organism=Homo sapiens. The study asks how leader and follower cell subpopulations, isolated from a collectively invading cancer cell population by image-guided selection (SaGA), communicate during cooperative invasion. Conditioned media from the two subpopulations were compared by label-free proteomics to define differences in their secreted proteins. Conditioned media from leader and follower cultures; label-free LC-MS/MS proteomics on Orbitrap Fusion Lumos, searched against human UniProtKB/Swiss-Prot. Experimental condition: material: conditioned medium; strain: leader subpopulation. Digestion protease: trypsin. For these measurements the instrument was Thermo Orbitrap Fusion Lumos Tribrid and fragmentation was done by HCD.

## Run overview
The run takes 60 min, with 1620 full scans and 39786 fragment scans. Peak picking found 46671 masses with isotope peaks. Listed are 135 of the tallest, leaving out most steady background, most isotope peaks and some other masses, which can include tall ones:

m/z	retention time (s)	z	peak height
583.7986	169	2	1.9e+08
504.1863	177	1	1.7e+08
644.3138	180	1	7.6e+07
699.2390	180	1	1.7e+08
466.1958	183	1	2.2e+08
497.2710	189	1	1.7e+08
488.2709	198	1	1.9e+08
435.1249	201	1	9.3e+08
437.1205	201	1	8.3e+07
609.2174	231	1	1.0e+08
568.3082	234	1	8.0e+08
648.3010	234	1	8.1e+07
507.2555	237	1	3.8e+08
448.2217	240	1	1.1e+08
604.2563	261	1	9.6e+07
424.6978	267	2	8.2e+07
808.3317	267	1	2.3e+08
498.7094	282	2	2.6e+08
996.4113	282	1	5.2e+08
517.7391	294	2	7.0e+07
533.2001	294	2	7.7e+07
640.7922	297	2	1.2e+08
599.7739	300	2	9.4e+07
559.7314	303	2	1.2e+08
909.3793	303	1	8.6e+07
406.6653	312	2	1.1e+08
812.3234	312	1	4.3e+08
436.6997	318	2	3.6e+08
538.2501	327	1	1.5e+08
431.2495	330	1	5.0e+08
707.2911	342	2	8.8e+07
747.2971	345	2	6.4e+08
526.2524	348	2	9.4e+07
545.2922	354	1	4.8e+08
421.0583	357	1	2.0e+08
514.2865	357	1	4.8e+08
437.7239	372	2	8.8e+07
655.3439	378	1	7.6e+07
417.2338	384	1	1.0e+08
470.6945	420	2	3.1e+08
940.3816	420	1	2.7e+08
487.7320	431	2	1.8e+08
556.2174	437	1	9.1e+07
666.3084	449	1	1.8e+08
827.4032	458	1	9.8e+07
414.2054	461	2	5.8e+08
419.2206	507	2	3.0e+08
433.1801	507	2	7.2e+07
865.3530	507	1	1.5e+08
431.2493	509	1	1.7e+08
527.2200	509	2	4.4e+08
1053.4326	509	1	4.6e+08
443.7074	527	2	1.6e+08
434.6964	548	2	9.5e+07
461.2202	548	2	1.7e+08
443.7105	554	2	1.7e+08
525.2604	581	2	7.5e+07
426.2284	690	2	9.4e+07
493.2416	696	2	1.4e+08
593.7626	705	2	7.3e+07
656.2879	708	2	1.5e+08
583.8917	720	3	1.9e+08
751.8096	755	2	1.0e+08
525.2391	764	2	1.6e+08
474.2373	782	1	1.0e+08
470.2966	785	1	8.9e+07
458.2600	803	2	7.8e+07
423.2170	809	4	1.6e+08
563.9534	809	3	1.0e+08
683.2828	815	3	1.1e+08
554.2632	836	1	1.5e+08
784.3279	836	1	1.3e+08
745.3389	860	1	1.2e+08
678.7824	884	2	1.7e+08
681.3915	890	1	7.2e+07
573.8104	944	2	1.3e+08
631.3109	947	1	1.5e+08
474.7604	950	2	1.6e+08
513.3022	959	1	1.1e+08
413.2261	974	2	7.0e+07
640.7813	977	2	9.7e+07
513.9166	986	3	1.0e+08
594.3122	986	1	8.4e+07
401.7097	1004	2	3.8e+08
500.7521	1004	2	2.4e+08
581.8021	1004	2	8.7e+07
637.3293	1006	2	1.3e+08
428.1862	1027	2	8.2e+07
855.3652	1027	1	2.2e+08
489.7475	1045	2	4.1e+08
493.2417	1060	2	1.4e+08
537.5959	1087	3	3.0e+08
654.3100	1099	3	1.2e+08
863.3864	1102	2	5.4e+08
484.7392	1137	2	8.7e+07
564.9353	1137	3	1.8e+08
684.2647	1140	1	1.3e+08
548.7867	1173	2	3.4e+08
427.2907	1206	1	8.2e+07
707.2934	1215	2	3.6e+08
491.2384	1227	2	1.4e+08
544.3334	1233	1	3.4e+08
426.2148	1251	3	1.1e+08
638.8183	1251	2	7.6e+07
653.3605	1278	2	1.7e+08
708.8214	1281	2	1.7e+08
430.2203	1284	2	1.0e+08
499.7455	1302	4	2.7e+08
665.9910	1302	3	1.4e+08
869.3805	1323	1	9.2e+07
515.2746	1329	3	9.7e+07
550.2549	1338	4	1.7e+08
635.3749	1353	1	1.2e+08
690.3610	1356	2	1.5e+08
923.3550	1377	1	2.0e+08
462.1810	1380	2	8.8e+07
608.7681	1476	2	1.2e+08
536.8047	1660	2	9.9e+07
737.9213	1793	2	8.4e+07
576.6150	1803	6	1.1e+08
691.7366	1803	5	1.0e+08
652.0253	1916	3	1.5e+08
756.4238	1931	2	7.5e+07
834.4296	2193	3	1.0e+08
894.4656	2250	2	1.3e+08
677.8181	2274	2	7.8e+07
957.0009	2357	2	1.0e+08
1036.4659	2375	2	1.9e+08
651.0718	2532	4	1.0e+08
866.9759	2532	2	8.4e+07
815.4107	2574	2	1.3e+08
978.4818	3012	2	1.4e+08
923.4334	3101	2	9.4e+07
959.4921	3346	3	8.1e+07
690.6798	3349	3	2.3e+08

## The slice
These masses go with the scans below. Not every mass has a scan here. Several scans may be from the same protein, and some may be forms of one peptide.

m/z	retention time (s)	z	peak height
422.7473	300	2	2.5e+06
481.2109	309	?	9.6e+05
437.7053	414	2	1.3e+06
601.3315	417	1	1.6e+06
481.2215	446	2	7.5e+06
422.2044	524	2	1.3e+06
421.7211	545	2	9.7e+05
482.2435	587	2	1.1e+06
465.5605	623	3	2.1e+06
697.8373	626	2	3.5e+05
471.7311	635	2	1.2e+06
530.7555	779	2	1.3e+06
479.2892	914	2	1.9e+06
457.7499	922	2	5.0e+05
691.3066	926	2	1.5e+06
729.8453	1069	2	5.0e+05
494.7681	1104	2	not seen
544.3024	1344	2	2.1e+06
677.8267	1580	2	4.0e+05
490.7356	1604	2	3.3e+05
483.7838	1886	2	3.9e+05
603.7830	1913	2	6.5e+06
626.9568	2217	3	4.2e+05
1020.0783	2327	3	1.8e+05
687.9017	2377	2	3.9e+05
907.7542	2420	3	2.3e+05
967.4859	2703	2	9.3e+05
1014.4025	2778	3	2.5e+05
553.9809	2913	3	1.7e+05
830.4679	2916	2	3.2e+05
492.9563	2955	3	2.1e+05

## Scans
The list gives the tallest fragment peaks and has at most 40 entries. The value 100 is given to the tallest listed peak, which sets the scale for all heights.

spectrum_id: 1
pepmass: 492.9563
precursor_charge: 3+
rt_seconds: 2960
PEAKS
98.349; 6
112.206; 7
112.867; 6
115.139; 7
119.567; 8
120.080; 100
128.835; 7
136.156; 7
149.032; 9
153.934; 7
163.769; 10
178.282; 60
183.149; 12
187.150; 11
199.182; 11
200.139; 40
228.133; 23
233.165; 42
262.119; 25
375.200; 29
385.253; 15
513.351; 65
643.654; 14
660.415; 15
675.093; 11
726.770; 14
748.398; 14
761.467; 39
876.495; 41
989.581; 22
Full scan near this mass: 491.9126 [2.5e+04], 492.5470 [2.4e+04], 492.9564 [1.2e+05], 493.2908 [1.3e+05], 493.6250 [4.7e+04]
Putative IDs:
#1 LFNLIDTFPLRK, probability 0.99
Source protein: Sushi repeat-containing protein SRPX (SRPX, P78539)
What each peak is:
| m/z | ion |
|---|---|
| 513.351 | y4 |
| 660.415 | y5 |
| 761.467 | y6 |
| 876.495 | y7 |
| 989.581 | y8 |
| 375.200 | b3 |
| 200.139 | y3-NH3++ |
| 233.165 | a2 |
| 228.133 | int. NL |
| 262.119 | int. FN |
| 120.080 | imm F |

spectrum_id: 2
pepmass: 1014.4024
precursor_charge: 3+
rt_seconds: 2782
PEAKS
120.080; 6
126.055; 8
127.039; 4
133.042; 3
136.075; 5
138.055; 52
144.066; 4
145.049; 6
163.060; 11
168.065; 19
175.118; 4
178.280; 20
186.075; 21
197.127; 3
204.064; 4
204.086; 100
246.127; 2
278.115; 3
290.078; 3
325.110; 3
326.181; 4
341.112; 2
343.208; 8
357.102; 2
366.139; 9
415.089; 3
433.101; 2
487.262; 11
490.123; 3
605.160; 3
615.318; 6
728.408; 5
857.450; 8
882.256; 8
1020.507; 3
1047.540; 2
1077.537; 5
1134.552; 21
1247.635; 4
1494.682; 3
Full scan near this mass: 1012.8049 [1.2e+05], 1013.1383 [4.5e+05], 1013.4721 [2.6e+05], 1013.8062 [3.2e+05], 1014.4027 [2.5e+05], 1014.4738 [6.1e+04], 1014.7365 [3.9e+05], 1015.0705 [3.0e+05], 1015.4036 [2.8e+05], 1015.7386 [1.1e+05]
Putative IDs:
#1 C[Pyro-carbamidomethyl]SSDGDNYGATC[Carbamidomethyl]EFSC[Carbamidomethyl]IGGYELQGSPAR, probability 0.70
Source protein: Sushi repeat-containing protein SRPX (SRPX, P78539), if the peptide is right
What each peak is:
| m/z | ion |
|---|---|
| 175.118 | y1 |
| 343.208 | y3 |
| 487.262 | y5 |
| 615.318 | y6 |
| 728.408 | y7 |
| 857.450 | y8 |
| 1020.507 | y9 |
| 1077.537 | y10 |
| 1134.552 | y11 |
| 1247.635 | y12 |
| 1494.682 | y14 |
| 433.101 | b4 |
| 490.123 | b5 |
| 882.256 | b8 |
| 326.181 | y3-NH3 |
| 415.089 | b4-H2O |
| 290.078 | a3 |
| 278.115 | int. GGY |
| 120.080 | imm F |
| 133.042 | imm C(cam) |
| 136.075 | imm Y |

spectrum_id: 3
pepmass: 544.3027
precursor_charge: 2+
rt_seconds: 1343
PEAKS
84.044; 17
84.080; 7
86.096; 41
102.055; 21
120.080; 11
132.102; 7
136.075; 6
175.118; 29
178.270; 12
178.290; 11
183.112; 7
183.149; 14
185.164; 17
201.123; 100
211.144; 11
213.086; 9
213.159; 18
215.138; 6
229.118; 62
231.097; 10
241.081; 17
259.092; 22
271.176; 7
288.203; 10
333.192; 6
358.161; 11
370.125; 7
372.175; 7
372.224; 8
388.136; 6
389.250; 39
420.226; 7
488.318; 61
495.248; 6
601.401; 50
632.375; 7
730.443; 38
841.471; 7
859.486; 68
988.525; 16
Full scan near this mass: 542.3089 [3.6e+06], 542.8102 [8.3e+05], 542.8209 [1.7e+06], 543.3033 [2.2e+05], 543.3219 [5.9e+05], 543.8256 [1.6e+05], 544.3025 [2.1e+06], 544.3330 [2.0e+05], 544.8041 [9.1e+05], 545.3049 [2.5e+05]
Putative IDs:
#1 VEEEIVTLR, probability 0.99
Source protein: Tumor protein D54 (TPD52L2, O43399)
What each peak is:
| m/z | ion |
|---|---|
| 175.118 | y1 |
| 288.203 | y2 |
| 389.250 | y3 |
| 488.318 | y4 |
| 601.401 | y5 |
| 730.443 | y6 |
| 859.486 | y7 |
| 988.525 | y8 |
| 229.118 | b2 |
| 358.161 | b3 |
| 271.176 | y2-NH3 |
| 372.224 | y3-NH3 |
| 841.471 | y7-H2O |
| 201.123 | a2 |
| 185.164 | int. IV-CO |
| 213.159 | int. IV |
| 215.138 | int. TL |
| 231.097 | int. EE-CO |
| 241.081 | int. EE-H2O |
| 259.092 | int. EE |
| 370.125 | int. EEE-H2O |
| 372.175 | int. EEI |
| 388.136 | int. EEE |
| 84.044 | imm E-H2O |
| 86.096 | imm L/I |
| 102.055 | imm E |

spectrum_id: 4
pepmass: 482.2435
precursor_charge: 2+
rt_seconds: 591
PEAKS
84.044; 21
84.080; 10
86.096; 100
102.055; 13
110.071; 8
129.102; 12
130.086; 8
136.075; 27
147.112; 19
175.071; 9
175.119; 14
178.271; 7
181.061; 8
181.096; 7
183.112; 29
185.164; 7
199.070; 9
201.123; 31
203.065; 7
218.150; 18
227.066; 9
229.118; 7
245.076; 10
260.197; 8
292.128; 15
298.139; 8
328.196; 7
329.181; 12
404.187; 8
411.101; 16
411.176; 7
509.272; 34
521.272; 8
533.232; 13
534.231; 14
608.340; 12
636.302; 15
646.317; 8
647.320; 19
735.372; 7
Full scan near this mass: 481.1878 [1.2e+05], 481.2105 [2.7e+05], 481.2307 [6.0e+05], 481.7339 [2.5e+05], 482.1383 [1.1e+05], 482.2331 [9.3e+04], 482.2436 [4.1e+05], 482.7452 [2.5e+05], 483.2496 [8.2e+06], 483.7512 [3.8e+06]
Putative IDs:
#1 EVVDC[Carbamidomethyl]TLK, probability 0.80
#2 EVVDC[Carbamidomethyl]TIK, probability 0.05
Mass alone cannot separate the I and L versions.
Source protein: Heterogeneous nuclear ribonucleoprotein D0 (HNRNPD, Q14103) (or a close relative)
What each peak is (best match):
| m/z | ion |
|---|---|
| 147.112 | y1 |
| 260.197 | y2 |
| 521.272 | y4 |
| 636.302 | y5 |
| 735.372 | y6 |
| 229.118 | b2 |
| 129.102 | y1-H2O |
| 130.086 | y1-NH3 |
| 102.055 | a1 |
| 201.123 | a2 |
| 84.044 | imm E-H2O |
| 84.080 | imm K-NH3 |
| 86.096 | imm L/I |

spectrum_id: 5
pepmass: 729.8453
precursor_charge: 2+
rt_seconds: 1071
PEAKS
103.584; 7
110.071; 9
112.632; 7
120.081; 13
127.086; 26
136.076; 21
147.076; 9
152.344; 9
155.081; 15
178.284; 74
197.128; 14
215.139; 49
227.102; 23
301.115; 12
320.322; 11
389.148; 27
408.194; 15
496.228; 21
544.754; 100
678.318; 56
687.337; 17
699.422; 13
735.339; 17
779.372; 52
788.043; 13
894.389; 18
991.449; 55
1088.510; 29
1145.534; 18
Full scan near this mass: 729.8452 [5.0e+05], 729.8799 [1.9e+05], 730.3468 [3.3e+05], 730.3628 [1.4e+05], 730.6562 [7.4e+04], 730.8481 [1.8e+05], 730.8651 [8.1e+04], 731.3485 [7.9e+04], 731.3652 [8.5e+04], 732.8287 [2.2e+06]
Putative IDs:
#1 EIAGPPDTPYEGGR, probability 0.90
Source protein: Ubiquitin-conjugating enzyme E2 K (UBE2K, P61086)
What each peak is:
| m/z | ion |
|---|---|
| 678.318 | y6 |
| 779.372 | y7 |
| 894.389 | y8 |
| 991.449 | y9 |
| 496.228 | y9++ |
| 1088.510 | y10 |
| 544.754 | y10++ |
| 1145.534 | y11 |
| 215.139 | a2 |
| 127.086 | int. GP-CO |
| 155.081 | int. GP |
| 136.076 | imm Y |

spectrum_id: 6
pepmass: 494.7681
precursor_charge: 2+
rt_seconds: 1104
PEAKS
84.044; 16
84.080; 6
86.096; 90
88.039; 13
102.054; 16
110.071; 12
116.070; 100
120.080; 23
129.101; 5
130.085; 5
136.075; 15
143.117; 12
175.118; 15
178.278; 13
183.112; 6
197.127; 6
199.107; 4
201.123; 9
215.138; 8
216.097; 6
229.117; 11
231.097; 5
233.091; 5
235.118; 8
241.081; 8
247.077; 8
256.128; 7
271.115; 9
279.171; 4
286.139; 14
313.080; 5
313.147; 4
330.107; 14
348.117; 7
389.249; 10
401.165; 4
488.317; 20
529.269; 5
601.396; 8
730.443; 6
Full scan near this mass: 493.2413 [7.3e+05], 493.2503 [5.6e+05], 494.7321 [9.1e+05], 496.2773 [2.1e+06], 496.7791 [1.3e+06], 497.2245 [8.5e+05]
Against scan 3, this peptide measures about 99.07 Da lighter. The peaks in common include scan 3's y1, y3, y4, y5 and y6.
Putative IDs:
#1 EEEIVTLR, probability 0.99
Source protein: Tumor protein D54 (TPD52L2, O43399)
What each peak is:
| m/z | ion |
|---|---|
| 175.118 | y1 |
| 389.249 | y3 |
| 488.317 | y4 |
| 601.396 | y5 |
| 730.443 | y6 |
| 241.081 | b2-H2O |
| 102.054 | a1 |
| 231.097 | a2 |
| 84.044 | imm E-H2O |
| 86.096 | imm L/I |

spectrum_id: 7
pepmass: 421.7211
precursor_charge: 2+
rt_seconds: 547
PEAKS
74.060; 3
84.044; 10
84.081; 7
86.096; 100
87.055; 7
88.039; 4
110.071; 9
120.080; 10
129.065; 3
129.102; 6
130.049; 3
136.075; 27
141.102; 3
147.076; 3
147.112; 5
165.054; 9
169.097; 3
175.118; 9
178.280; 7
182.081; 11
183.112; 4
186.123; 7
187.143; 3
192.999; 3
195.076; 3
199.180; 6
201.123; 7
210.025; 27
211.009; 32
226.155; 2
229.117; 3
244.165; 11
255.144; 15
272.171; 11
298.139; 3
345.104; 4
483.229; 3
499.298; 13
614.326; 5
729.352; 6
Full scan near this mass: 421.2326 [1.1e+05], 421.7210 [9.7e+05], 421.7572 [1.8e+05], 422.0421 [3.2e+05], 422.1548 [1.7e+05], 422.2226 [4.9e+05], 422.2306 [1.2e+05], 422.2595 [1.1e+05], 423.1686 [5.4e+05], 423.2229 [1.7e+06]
Putative IDs:
#1 IDDNIPR, probability 0.95
Source protein: Dihydropyrimidinase-related protein 2 (DPYSL2, Q16555)
What each peak is:
| m/z | ion |
|---|---|
| 175.118 | y1 |
| 272.171 | y2 |
| 499.298 | y4 |
| 614.326 | y5 |
| 729.352 | y6 |
| 229.117 | b2 |
| 255.144 | y2-NH3 |
| 201.123 | a2 |
| 345.104 | int. DDN |
| 86.096 | imm L/I |
| 87.055 | imm N |
| 88.039 | imm D |

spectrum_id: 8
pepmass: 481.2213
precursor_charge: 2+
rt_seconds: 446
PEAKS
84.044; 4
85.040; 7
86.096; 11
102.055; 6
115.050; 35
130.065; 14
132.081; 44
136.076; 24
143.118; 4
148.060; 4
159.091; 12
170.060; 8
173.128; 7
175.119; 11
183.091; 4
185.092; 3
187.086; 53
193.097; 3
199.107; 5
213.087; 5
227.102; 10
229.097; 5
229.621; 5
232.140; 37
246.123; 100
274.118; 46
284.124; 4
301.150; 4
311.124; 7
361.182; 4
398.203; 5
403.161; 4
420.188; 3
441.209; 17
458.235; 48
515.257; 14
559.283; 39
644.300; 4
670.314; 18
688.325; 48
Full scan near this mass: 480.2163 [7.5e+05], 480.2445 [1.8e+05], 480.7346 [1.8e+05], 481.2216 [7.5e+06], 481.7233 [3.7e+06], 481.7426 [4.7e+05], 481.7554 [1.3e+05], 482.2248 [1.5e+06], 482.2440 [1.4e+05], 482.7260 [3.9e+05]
Putative IDs:
#1 SWETPEGR, probability 0.99
Source protein: Sushi repeat-containing protein SRPX (SRPX, P78539)
What each peak is:
| m/z | ion |
|---|---|
| 175.119 | y1 |
| 232.140 | y2 |
| 361.182 | y3 |
| 458.235 | y4 |
| 229.621 | y4++ |
| 559.283 | y5 |
| 688.325 | y6 |
| 274.118 | b2 |
| 403.161 | b3 |
| 441.209 | y4-NH3 |
| 670.314 | y6-H2O |
| 246.123 | a2 |
| 199.107 | int. TP |
| 227.102 | int. PE |
| 284.124 | int. PEG |
| 84.044 | imm E-H2O |
| 102.055 | imm E |
| 159.091 | imm W |

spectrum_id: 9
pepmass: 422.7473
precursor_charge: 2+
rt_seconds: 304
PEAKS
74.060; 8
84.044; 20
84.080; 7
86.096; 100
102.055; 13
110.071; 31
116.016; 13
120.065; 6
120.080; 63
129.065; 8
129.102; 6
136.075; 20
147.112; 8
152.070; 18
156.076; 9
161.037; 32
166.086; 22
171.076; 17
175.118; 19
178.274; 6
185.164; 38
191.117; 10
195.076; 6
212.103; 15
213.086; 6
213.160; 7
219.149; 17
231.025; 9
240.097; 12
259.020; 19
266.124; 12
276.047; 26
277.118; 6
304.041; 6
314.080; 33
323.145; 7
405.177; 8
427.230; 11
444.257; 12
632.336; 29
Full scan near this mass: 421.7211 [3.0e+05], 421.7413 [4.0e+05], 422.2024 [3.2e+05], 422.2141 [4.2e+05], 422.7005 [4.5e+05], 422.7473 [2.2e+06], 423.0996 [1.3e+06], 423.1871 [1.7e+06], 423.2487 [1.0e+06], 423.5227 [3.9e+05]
Putative IDs:
#1 IVSTPTAR, probability 0.30
Source protein: Sushi repeat-containing protein SRPX (SRPX, P78539), if the peptide is right
What each peak is:
| m/z | ion |
|---|---|
| 175.118 | y1 |
| 444.257 | y4 |
| 632.336 | y6 |
| 213.160 | b2 |
| 427.230 | y4-NH3 |
| 185.164 | a2 |
| 74.060 | imm T |
| 86.096 | imm L/I |

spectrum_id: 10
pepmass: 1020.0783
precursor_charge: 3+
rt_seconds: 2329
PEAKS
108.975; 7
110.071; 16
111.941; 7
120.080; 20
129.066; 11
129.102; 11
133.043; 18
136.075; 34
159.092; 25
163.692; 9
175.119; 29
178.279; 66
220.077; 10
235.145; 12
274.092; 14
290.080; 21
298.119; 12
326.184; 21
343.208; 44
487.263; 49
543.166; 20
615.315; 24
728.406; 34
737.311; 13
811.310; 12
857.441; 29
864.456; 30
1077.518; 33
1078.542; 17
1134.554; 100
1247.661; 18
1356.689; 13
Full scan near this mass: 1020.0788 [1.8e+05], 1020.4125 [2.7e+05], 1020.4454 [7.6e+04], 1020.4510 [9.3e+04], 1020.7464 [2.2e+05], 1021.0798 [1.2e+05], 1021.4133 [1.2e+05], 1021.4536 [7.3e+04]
Putative IDs:
#1 C[Carbamidomethyl]SSDGDNYGATC[Carbamidomethyl]EFSC[Carbamidomethyl]IGGYELQGSPAR, probability 0.90
Source protein: Sushi repeat-containing protein SRPX (SRPX, P78539)
What each peak is:
| m/z | ion |
|---|---|
| 175.119 | y1 |
| 343.208 | y3 |
| 487.263 | y5 |
| 615.315 | y6 |
| 728.406 | y7 |
| 857.441 | y8 |
| 1077.518 | y10 |
| 1134.554 | y11 |
| 326.184 | y3-NH3 |
| 133.043 | a1 |
| 220.077 | a2 |
| 129.066 | int. GA |
| 290.080 | int. C[Carbamidomethyl]E |
| 120.080 | imm F |
| 136.075 | imm Y |

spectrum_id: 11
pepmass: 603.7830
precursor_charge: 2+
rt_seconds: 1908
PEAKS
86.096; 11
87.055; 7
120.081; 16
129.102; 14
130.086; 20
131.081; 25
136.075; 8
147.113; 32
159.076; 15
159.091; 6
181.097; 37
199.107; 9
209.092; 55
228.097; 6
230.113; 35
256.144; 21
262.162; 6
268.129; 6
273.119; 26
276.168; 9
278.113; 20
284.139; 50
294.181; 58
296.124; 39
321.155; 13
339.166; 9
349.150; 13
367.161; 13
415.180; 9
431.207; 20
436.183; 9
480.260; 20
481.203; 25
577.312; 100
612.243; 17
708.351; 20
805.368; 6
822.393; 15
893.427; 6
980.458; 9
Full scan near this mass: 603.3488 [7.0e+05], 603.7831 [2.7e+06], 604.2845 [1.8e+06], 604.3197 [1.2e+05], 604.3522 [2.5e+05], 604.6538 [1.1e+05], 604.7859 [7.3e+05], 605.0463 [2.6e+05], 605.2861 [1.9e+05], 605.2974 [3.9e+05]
Putative IDs:
#1 EPSANMPWFK, probability 0.99
Source protein: Elongation factor 1-alpha 1 (EEF1A1, P68104) (or a close relative)
What each peak is:
| m/z | ion |
|---|---|
| 147.113 | y1 |
| 294.181 | y2 |
| 480.260 | y3 |
| 577.312 | y4 |
| 708.351 | y5 |
| 822.393 | y6 |
| 893.427 | y7 |
| 980.458 | y8 |
| 129.102 | y1-H2O |
| 130.086 | y1-NH3 |
| 276.168 | y2-H2O |
| 805.368 | y6-NH3 |
| 209.092 | b2-H2O |
| 296.124 | b3-H2O |
| 367.161 | b4-H2O |
| 481.203 | b5-H2O |
| 612.243 | b6-H2O |
| 199.107 | a2 |
| 131.081 | int. SA-CO |
| 159.076 | int. SA |
| 256.144 | int. PW-CO |
| 273.119 | int. SAN |
| 284.139 | int. PW |
| 415.180 | int. MPW |
| 431.207 | int. PWF |
| 87.055 | imm N |
| 120.081 | imm F |
| 159.091 | imm W |

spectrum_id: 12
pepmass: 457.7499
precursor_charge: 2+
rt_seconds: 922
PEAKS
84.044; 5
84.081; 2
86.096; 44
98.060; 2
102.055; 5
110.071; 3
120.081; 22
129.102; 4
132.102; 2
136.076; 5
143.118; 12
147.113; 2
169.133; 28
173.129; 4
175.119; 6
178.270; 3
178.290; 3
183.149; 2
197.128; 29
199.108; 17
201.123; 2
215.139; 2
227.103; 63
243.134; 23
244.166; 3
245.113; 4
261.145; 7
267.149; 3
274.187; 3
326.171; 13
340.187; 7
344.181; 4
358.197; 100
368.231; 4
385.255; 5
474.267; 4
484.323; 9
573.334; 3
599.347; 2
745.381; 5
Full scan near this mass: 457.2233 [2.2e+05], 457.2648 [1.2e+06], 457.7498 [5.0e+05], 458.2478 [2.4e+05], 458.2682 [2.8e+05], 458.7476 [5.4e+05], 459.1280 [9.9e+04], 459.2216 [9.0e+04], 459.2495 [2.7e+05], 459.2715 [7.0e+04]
Putative IDs:
#1 LSDDVPIR, probability 0.80
Source protein: UV excision repair protein RAD23 homolog A (RAD23A, P54725), if the peptide is right
What each peak is:
| m/z | ion |
|---|---|
| 175.119 | y1 |
| 385.255 | y3 |
| 484.323 | y4 |
| 599.347 | y5 |
| 201.123 | b2 |
| 368.231 | y3-NH3 |
| 173.129 | a2 |
| 86.096 | imm L/I |

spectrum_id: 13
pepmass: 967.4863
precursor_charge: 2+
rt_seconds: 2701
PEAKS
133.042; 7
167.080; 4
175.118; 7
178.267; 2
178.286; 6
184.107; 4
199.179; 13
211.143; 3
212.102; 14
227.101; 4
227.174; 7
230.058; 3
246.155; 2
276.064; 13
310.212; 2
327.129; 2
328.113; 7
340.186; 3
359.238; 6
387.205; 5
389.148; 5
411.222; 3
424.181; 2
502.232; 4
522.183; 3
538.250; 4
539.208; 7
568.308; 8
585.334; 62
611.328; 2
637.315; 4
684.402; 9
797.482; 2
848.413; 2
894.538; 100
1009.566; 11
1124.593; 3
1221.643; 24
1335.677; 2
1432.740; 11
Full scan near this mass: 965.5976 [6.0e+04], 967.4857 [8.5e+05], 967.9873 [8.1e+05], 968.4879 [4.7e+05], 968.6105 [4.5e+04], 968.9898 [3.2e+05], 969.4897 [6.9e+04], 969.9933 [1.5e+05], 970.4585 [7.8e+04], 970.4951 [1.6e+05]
Putative IDs:
#1 LLC[Carbamidomethyl]DPNPDDPLVPEIAR, probability 0.99
Source protein: Ubiquitin-conjugating enzyme E2 D2 (UBE2D2, P62837) (or a close relative)
What each peak is:
| m/z | ion |
|---|---|
| 175.118 | y1 |
| 246.155 | y2 |
| 359.238 | y3 |
| 585.334 | y5 |
| 684.402 | y6 |
| 797.482 | y7 |
| 894.538 | y8 |
| 1009.566 | y9 |
| 1124.593 | y10 |
| 1221.643 | y11 |
| 611.328 | y11++ |
| 1335.677 | y12 |
| 1432.740 | y13 |
| 227.174 | b2 |
| 387.205 | b3 |
| 502.232 | b4 |
| 568.308 | y5-NH3 |
| 199.179 | a2 |
| 184.107 | int. PN-CO |
| 211.143 | int. PL |
| 212.102 | int. PN |
| 227.101 | int. PE |
| 276.064 | int. C[Carbamidomethyl]D |
| 310.212 | int. PLV |
| 327.129 | int. DPN |
| 328.113 | int. PDD |
| 340.186 | int. PEI |
| 389.148 | int. LC[Carbamidomethyl]D |
| 411.222 | int. PEIA |
| 424.181 | int. DPNP |
| 538.250 | int. PDDPL |
| 539.208 | int. PNPDD |
| 637.315 | int. PDDPLV |
| 133.042 | imm C(cam) |

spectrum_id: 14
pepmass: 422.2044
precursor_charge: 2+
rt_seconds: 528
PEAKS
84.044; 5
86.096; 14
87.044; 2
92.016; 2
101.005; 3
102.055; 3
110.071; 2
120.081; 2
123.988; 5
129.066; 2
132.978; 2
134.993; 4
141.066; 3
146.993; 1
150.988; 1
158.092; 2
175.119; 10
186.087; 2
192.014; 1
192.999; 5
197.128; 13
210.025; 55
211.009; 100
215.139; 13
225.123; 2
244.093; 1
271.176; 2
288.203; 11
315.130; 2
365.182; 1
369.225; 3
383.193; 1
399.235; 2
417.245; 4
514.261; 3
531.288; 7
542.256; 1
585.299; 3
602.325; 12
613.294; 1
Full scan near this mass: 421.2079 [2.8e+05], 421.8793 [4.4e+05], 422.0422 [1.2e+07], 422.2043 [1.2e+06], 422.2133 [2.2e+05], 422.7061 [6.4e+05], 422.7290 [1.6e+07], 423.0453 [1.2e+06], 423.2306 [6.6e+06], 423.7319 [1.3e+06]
Putative IDs: no confident match

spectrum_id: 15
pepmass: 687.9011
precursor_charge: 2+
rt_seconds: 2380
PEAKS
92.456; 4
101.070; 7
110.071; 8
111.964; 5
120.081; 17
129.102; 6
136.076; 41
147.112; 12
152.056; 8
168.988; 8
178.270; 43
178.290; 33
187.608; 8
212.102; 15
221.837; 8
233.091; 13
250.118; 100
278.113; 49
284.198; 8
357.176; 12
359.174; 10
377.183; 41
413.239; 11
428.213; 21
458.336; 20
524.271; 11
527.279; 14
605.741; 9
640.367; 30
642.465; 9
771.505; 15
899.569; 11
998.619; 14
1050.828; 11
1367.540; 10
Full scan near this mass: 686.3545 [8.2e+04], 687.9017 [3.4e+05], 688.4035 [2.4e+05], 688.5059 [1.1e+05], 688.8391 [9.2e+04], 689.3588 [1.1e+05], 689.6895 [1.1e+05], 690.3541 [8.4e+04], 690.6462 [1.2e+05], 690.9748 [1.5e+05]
Putative IDs:
#1 NYVVQEAIVVIK, probability 0.99
Source protein: AP-1 complex subunit beta-1 (AP1B1, Q10567)
What each peak is:
| m/z | ion |
|---|---|
| 147.112 | y1 |
| 458.336 | y4 |
| 642.465 | y6 |
| 771.505 | y7 |
| 899.569 | y8 |
| 998.619 | y9 |
| 278.113 | b2 |
| 377.183 | b3 |
| 129.102 | y1-H2O |
| 359.174 | b3-H2O |
| 250.118 | a2 |
| 284.198 | int. AIV |
| 357.176 | int. VQE |
| 413.239 | int. EAIV |
| 428.213 | int. VQEA |
| 101.070 | imm Q |
| 136.076 | imm Y |

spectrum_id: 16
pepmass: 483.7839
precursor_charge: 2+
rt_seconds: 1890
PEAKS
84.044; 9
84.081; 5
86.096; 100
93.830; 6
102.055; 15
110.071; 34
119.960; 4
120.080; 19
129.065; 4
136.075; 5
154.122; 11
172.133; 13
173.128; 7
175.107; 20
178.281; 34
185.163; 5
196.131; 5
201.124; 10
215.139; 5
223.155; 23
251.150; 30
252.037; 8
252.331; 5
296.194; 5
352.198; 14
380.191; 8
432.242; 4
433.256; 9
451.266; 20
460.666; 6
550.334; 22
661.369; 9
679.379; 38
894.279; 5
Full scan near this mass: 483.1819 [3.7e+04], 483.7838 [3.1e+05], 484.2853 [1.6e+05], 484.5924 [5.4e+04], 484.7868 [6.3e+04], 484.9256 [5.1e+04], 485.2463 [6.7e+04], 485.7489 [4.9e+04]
Putative IDs:
#1 HITVVELVG, probability 0.99
Source protein: Sushi repeat-containing protein SRPX (SRPX, P78539)
What each peak is:
| m/z | ion |
|---|---|
| 175.107 | y2 |
| 251.150 | b2 |
| 352.198 | b3 |
| 451.266 | b4 |
| 550.334 | b5 |
| 679.379 | b6 |
| 433.256 | b4-H2O |
| 661.369 | b6-H2O |
| 223.155 | a2 |
| 173.128 | int. TV-CO |
| 201.124 | int. TV |
| 215.139 | int. IT |
| 84.044 | imm E-H2O |
| 86.096 | imm L/I |
| 102.055 | imm E |
| 110.071 | imm H |

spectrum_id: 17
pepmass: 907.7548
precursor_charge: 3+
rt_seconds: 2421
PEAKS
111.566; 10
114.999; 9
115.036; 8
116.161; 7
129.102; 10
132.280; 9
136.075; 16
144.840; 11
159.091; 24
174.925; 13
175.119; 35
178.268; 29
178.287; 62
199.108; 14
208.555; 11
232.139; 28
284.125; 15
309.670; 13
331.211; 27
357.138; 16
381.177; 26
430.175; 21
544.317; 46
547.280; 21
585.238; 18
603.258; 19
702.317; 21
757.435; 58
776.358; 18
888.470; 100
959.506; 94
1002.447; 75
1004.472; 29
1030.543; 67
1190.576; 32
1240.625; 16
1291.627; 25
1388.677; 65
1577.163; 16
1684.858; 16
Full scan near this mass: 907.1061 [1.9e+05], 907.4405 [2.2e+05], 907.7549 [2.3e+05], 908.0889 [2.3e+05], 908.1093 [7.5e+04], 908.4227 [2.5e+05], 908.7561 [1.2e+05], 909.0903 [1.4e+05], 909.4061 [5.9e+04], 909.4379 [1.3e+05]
Putative IDs:
#1 VC[Carbamidomethyl]QSNLAWSGTEPTC[Carbamidomethyl]AAMNVNVGVR, probability 0.90
Source protein: Sushi repeat-containing protein SRPX (SRPX, P78539)
What each peak is:
| m/z | ion |
|---|---|
| 175.119 | y1 |
| 331.211 | y3 |
| 544.317 | y5 |
| 757.435 | y7 |
| 888.470 | y8 |
| 959.506 | y9 |
| 1030.543 | y10 |
| 1190.576 | y11 |
| 1291.627 | y12 |
| 1388.677 | y13 |
| 702.317 | b6 |
| 199.108 | int. PT |
| 430.175 | int. PTC[Carbamidomethyl]A |
| 159.091 | imm W |

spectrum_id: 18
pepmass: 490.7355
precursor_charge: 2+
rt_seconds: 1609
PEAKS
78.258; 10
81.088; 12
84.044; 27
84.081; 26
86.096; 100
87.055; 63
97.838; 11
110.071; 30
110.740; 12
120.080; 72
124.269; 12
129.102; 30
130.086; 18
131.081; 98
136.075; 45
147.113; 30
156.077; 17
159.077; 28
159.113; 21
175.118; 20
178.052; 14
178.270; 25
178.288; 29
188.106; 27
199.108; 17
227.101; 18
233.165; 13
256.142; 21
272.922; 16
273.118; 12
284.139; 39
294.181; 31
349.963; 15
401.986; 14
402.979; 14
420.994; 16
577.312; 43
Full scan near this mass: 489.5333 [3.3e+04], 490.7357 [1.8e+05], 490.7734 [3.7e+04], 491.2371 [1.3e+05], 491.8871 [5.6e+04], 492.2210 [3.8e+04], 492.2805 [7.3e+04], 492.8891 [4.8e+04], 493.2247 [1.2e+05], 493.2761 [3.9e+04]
Compared with scan 11, the neutral mass is about 226.10 Da lighter. Shared peaks include that scan's y1, y2 and y4.
Putative IDs:
#1 SANMPWFK, probability 0.98
Source protein: Elongation factor 1-alpha 1 (EEF1A1, P68104) (or a close relative)
What each peak is:
| m/z | ion |
|---|---|
| 147.113 | y1 |
| 294.181 | y2 |
| 577.312 | y4 |
| 159.077 | b2 |
| 273.118 | b3 |
| 129.102 | y1-H2O |
| 130.086 | y1-NH3 |
| 131.081 | a2 |
| 84.081 | imm K-NH3 |
| 87.055 | imm N |
| 120.080 | imm F |

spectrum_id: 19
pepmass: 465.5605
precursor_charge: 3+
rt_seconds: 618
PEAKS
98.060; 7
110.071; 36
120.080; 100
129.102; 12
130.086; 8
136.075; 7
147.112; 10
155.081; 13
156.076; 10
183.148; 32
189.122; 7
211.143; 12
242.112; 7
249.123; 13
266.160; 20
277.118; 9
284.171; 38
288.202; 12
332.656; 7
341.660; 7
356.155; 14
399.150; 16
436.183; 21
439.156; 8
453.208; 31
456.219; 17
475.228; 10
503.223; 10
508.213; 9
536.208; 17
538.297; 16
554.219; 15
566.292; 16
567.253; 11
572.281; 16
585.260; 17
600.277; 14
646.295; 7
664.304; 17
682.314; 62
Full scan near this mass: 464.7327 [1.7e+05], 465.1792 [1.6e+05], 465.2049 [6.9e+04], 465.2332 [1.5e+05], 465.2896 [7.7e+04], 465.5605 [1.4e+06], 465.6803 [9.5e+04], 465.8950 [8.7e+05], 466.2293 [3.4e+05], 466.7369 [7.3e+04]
Putative IDs:
#1 LPPGSNFPEGDHK, probability 0.99
Source protein: Sushi repeat-containing protein SRPX (SRPX, P78539)
What each peak is:
| m/z | ion |
|---|---|
| 147.112 | y1 |
| 284.171 | y2 |
| 456.219 | y4 |
| 585.260 | y5 |
| 682.314 | y6 |
| 341.660 | y6++ |
| 211.143 | b2 |
| 566.292 | b6 |
| 129.102 | y1-H2O |
| 130.086 | y1-NH3 |
| 266.160 | y2-H2O |
| 567.253 | y5-H2O |
| 664.304 | y6-H2O |
| 332.656 | y6-H2O++ |
| 183.148 | a2 |
| 538.297 | a6 |
| 155.081 | int. PG |
| 242.112 | int. PGS |
| 356.155 | int. PGSN |
| 399.150 | int. PEGD |
| 439.156 | int. EGDH |
| 453.208 | int. PPGSN |
| 503.223 | int. PGSNF |
| 536.208 | int. PEGDH |
| 600.277 | int. PPGSNF |
| 110.071 | imm H |
| 120.080 | imm F |

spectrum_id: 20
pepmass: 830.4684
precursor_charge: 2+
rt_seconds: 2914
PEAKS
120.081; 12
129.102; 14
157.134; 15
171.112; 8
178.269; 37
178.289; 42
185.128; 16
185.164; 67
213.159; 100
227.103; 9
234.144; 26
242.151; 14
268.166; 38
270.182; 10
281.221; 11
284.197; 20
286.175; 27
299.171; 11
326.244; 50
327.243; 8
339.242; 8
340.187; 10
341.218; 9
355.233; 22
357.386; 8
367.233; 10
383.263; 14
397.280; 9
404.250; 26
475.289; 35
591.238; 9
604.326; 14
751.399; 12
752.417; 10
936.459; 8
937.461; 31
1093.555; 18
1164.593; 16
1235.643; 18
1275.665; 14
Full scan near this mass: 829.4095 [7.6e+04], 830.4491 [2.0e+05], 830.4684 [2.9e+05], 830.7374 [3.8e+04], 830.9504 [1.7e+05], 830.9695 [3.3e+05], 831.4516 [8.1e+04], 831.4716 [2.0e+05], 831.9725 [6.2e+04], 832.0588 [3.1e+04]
Putative IDs:
#1 VLIVAAGVGEFEAGISK, probability 0.99
Source protein: Elongation factor 1-alpha 1 (EEF1A1, P68104) (or a close relative)
What each peak is:
| m/z | ion |
|---|---|
| 234.144 | y2 |
| 404.250 | y4 |
| 475.289 | y5 |
| 604.326 | y6 |
| 751.399 | y7 |
| 937.461 | y9 |
| 1093.555 | y11 |
| 1164.593 | y12 |
| 213.159 | b2 |
| 326.244 | b3 |
| 129.102 | y1-H2O |
| 185.164 | a2 |
| 171.112 | int. VA |
| 242.151 | int. VAA |
| 284.197 | int. IVA |
| 299.171 | int. VAAG |
| 355.233 | int. IVAA |
| 397.280 | int. LIVA |
| 120.081 | imm F |

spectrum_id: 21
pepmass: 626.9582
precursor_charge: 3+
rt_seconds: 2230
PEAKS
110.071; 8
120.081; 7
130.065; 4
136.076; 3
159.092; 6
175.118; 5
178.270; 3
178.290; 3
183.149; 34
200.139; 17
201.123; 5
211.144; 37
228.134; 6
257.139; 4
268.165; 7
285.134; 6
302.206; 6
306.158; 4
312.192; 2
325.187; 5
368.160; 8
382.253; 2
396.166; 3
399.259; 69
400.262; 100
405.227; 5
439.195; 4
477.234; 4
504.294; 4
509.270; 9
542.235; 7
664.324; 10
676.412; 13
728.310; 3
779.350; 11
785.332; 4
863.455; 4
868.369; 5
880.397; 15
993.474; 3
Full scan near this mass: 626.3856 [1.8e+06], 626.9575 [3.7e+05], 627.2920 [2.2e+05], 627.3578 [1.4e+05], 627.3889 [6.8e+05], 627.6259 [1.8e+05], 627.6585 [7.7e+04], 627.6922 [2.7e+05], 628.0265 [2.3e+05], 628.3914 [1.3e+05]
Putative IDs:
#1 HFEQWGTLTDC[Carbamidomethyl]VVMR, probability 0.99
Source protein: Heterogeneous nuclear ribonucleoprotein A1 (HNRNPA1, P09651) (or a close relative)
What each peak is:
| m/z | ion |
|---|---|
| 175.118 | y1 |
| 306.158 | y2 |
| 405.227 | y3 |
| 504.294 | y4 |
| 664.324 | y5 |
| 779.350 | y6 |
| 880.397 | y7 |
| 993.474 | y8 |
| 285.134 | b2 |
| 542.235 | b4 |
| 728.310 | b5 |
| 785.332 | b6 |
| 396.166 | b3-H2O |
| 868.369 | b7-H2O |
| 257.139 | a2 |
| 110.071 | imm H |
| 120.081 | imm F |
| 159.092 | imm W |

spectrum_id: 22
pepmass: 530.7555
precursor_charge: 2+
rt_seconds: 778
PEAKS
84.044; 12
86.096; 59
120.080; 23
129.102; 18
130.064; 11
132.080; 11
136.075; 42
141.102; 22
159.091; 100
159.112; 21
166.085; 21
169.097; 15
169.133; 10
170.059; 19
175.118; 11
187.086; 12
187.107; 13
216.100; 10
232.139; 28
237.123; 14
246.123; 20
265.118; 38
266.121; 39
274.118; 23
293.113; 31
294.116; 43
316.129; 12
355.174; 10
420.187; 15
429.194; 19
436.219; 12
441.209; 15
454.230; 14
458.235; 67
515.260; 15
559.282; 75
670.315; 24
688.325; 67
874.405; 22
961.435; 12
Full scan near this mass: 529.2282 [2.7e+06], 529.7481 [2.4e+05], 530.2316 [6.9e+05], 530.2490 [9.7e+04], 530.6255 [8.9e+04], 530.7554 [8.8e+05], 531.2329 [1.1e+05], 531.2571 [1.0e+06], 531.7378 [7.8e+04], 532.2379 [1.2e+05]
Compared with scan 8, the neutral mass is about 99.07 Da heavier. The peaks in common include that scan's y1, y2, y4, y5 and y6.
Putative IDs:
#1 VSWETPEGR, probability 0.99
Source protein: Sushi repeat-containing protein SRPX (SRPX, P78539)
What each peak is:
| m/z | ion |
|---|---|
| 175.118 | y1 |
| 232.139 | y2 |
| 458.235 | y4 |
| 559.282 | y5 |
| 688.325 | y6 |
| 874.405 | y7 |
| 961.435 | y8 |
| 187.107 | b2 |
| 441.209 | y4-NH3 |
| 670.315 | y6-H2O |
| 429.194 | y7-NH3++ |
| 169.097 | b2-H2O |
| 355.174 | b3-H2O |
| 159.112 | a2 |
| 246.123 | int. SW-CO |
| 274.118 | int. SW |
| 316.129 | int. WE |
| 84.044 | imm E-H2O |
| 159.091 | imm W |

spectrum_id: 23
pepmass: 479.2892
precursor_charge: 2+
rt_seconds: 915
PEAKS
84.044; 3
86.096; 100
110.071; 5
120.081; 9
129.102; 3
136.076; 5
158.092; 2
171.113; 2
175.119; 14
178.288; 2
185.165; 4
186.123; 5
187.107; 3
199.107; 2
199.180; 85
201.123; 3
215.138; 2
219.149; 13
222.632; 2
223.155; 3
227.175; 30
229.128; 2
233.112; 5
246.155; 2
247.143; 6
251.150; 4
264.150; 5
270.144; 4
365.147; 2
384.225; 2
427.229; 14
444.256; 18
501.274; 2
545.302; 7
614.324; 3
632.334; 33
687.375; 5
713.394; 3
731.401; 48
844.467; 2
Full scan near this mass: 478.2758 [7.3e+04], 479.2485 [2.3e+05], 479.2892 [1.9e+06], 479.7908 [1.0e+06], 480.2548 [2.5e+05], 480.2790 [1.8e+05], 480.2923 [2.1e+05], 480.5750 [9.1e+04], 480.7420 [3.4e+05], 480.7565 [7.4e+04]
Putative IDs:
#1 LIVSTPTAR, probability 0.99
Source protein: Sushi repeat-containing protein SRPX (SRPX, P78539)
What each peak is:
| m/z | ion |
|---|---|
| 175.119 | y1 |
| 246.155 | y2 |
| 444.256 | y4 |
| 222.632 | y4++ |
| 545.302 | y5 |
| 632.334 | y6 |
| 731.401 | y7 |
| 227.175 | b2 |
| 158.092 | y1-NH3 |
| 229.128 | y2-NH3 |
| 427.229 | y4-NH3 |
| 264.150 | y5-H2O++ |
| 614.324 | y6-H2O |
| 713.394 | y7-H2O |
| 199.180 | a2 |
| 171.113 | int. TP-CO |
| 187.107 | int. VS |
| 199.107 | int. TP |
| 270.144 | int. PTA |
| 86.096 | imm L/I |

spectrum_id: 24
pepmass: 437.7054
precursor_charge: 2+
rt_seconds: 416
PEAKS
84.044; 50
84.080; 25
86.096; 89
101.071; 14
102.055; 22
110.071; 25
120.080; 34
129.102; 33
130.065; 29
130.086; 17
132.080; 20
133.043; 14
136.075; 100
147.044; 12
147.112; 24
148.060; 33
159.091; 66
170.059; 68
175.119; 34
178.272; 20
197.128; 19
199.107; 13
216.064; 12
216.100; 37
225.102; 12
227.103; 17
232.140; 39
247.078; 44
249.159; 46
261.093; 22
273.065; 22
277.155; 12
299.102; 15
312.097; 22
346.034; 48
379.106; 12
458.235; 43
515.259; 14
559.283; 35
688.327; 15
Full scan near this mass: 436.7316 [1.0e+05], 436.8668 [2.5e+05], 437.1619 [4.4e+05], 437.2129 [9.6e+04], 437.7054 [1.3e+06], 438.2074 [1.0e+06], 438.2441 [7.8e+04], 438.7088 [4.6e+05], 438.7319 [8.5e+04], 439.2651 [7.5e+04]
Against scan 8, this peptide measures about 87.03 Da lighter. Recurring here: that scan's y1, y2, y4, y5 and y6.
Putative IDs:
#1 WETPEGR, probability 0.99
Source protein: Sushi repeat-containing protein SRPX (SRPX, P78539)
What each peak is:
| m/z | ion |
|---|---|
| 175.119 | y1 |
| 232.140 | y2 |
| 458.235 | y4 |
| 559.283 | y5 |
| 688.327 | y6 |
| 84.044 | imm E-H2O |
| 102.055 | imm E |
| 159.091 | imm W |

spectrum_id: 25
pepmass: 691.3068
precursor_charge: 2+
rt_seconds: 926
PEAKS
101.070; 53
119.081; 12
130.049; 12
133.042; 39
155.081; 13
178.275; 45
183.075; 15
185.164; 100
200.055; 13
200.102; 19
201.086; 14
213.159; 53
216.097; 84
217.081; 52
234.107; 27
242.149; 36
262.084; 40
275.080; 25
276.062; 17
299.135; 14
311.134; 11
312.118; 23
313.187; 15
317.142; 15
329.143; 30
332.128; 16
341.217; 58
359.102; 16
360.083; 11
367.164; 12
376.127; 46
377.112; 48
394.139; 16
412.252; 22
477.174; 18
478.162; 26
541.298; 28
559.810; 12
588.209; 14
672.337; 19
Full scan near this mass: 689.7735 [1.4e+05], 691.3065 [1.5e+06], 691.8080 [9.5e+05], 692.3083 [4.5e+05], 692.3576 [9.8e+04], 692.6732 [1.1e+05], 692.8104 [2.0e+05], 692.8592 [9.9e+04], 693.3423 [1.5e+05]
Putative IDs:
#1 VLQAEMSQTC[Carbamidomethyl]NT, probability 0.99
Source protein: Sushi repeat-containing protein SRPX (SRPX, P78539)
What each peak is:
| m/z | ion |
|---|---|
| 234.107 | y2 |
| 394.139 | y3 |
| 213.159 | b2 |
| 341.217 | b3 |
| 412.252 | b4 |
| 541.298 | b5 |
| 672.337 | b6 |
| 216.097 | y2-H2O |
| 217.081 | y2-NH3 |
| 376.127 | y3-H2O |
| 377.112 | y3-NH3 |
| 477.174 | y4-H2O |
| 478.162 | y4-NH3 |
| 185.164 | a2 |
| 183.075 | int. AE-H2O |
| 200.102 | int. QA |
| 201.086 | int. AE |
| 242.149 | int. LQ |
| 262.084 | int. TC[Carbamidomethyl] |
| 275.080 | int. C[Carbamidomethyl]N |
| 299.135 | int. SQT-H2O |
| 311.134 | int. QAE-H2O |
| 313.187 | int. LQA |
| 317.142 | int. SQT |
| 329.143 | int. QAE |
| 332.128 | int. AEM |
| 101.070 | imm Q |
| 133.042 | imm C(cam) |

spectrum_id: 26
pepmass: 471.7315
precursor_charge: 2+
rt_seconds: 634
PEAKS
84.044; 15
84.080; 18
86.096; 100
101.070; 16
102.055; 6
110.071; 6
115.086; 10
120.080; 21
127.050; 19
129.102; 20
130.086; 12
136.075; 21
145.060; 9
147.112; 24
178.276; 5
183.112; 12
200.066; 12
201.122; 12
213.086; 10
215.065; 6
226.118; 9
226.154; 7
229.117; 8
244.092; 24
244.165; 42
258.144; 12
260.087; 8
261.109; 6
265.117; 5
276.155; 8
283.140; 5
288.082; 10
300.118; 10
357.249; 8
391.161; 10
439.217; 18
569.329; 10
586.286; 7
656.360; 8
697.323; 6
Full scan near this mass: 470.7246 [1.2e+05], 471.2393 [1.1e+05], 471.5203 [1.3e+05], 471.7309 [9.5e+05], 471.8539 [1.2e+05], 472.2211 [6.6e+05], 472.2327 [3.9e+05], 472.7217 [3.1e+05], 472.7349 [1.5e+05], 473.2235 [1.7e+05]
Putative IDs:
#1 LDQFYEK, probability 0.99
Source protein: Sushi repeat-containing protein SRPX (SRPX, P78539) (or a close relative)
What each peak is:
| m/z | ion |
|---|---|
| 147.112 | y1 |
| 276.155 | y2 |
| 439.217 | y3 |
| 586.286 | y4 |
| 229.117 | b2 |
| 129.102 | y1-H2O |
| 130.086 | y1-NH3 |
| 258.144 | y2-H2O |
| 697.323 | y5-NH3 |
| 201.122 | a2 |
| 244.092 | int. DQ |
| 391.161 | int. DQF |
| 84.044 | imm E-H2O |
| 84.080 | imm K-NH3 |
| 86.096 | imm L/I |
| 101.070 | imm Q |
| 102.055 | imm E |
| 120.080 | imm F |
| 136.075 | imm Y |

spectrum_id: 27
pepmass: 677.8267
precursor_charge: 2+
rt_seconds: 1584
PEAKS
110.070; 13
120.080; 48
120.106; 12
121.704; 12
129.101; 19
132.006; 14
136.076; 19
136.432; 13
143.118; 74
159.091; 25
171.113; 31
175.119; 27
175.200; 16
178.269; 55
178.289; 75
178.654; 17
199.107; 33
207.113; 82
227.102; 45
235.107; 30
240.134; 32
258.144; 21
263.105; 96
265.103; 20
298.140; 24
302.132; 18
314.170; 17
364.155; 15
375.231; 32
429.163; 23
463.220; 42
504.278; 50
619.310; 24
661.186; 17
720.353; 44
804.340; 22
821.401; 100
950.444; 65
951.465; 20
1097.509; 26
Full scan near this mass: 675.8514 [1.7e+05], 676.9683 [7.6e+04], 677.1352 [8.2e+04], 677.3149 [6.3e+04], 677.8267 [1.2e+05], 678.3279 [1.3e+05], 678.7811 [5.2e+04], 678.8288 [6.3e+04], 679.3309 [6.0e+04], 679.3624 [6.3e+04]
Putative IDs:
#1 GLSFETTDESLR, probability 0.99
Source protein: Heterogeneous nuclear ribonucleoprotein A1 (HNRNPA1, P09651) (or a close relative)
What each peak is:
| m/z | ion |
|---|---|
| 175.119 | y1 |
| 375.231 | y3 |
| 504.278 | y4 |
| 619.310 | y5 |
| 720.353 | y6 |
| 821.401 | y7 |
| 950.444 | y8 |
| 1097.509 | y9 |
| 171.113 | b2 |
| 258.144 | b3 |
| 240.134 | b3-H2O |
| 143.118 | a2 |
| 207.113 | int. SF-CO |
| 235.107 | int. SF |
| 120.080 | imm F |

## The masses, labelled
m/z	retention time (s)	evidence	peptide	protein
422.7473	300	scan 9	IVSTPTAR (only a guess)	SRPX, if the peptide is right
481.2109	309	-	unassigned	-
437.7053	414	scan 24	WETPEGR	SRPX
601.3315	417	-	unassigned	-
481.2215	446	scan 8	SWETPEGR	SRPX
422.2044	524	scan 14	unassigned	-
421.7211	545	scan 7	IDDNIPR	DPYSL2
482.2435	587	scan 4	EVVDC[Carbamidomethyl]TLK (I or L uncertain)	HNRNPD (or a close relative)
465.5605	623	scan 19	LPPGSNFPEGDHK	SRPX
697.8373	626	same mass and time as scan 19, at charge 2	LPPGSNFPEGDHK	SRPX
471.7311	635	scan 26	LDQFYEK	SRPX (or a close relative)
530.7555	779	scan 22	VSWETPEGR	SRPX
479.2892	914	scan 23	LIVSTPTAR	SRPX
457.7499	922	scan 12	LSDDVPIR (uncertain)	RAD23A, if the peptide is right
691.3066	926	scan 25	VLQAEMSQTC[Carbamidomethyl]NT	SRPX
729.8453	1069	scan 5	EIAGPPDTPYEGGR	UBE2K
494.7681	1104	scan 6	EEEIVTLR	TPD52L2
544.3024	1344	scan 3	VEEEIVTLR	TPD52L2
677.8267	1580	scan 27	GLSFETTDESLR	HNRNPA1 (or a close relative)
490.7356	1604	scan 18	SANMPWFK	EEF1A1 (or a close relative)
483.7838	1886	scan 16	HITVVELVG	SRPX
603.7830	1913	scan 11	EPSANMPWFK	EEF1A1 (or a close relative)
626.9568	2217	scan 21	HFEQWGTLTDC[Carbamidomethyl]VVMR	HNRNPA1 (or a close relative)
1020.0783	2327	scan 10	C[Carbamidomethyl]SSDGDNYGATC[Carbamidomethyl]EFSC[Carbamidomethyl]IGGYELQGSPAR	SRPX
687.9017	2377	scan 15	NYVVQEAIVVIK	AP1B1
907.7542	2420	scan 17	VC[Carbamidomethyl]QSNLAWSGTEPTC[Carbamidomethyl]AAMNVNVGVR	SRPX
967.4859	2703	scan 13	LLC[Carbamidomethyl]DPNPDDPLVPEIAR	UBE2D2 (or a close relative)
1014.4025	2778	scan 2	C[Pyro-carbamidomethyl]SSDGDNYGATC[Carbamidomethyl]EFSC[Carbamidomethyl]IGGYELQGSPAR (uncertain)	SRPX, if the peptide is right
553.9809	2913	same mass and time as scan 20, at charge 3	VLIVAAGVGEFEAGISK	EEF1A1 (or a close relative)
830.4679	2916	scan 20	VLIVAAGVGEFEAGISK	EEF1A1 (or a close relative)
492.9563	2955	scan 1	LFNLIDTFPLRK	SRPX

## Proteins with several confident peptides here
- Scans 1, 8, 10, 16, 17, 19, 22, 23, 24, 25 and 26: 11 peptides of Sushi repeat-containing protein SRPX (SRPX, P78539). These scans cover residues 201-209, 224-236, 275-327, 333-339, 343-351, 373-381, 438-449 and 453-464 of its 464 residues. 1 of the peptides could also come from a close relative. Scans 2 and 9 may belong here too.
- Scans 3 and 6: 2 peptides of Tumor protein D54 (TPD52L2, O43399). These scans cover residues 56-64 of its 206 residues.
- Scans 11, 18 and 20: 3 peptides of Elongation factor 1-alpha 1 (EEF1A1, P68104). These scans cover residues 113-129 and 203-212 of its 462 residues. Each could also come from a close relative.
- Scans 21 and 27: 2 peptides of Heterogeneous nuclear ribonucleoprotein A1 (HNRNPA1, P09651). These scans cover residues 20-31 and 33-47 of its 372 residues. Each could also come from a close relative.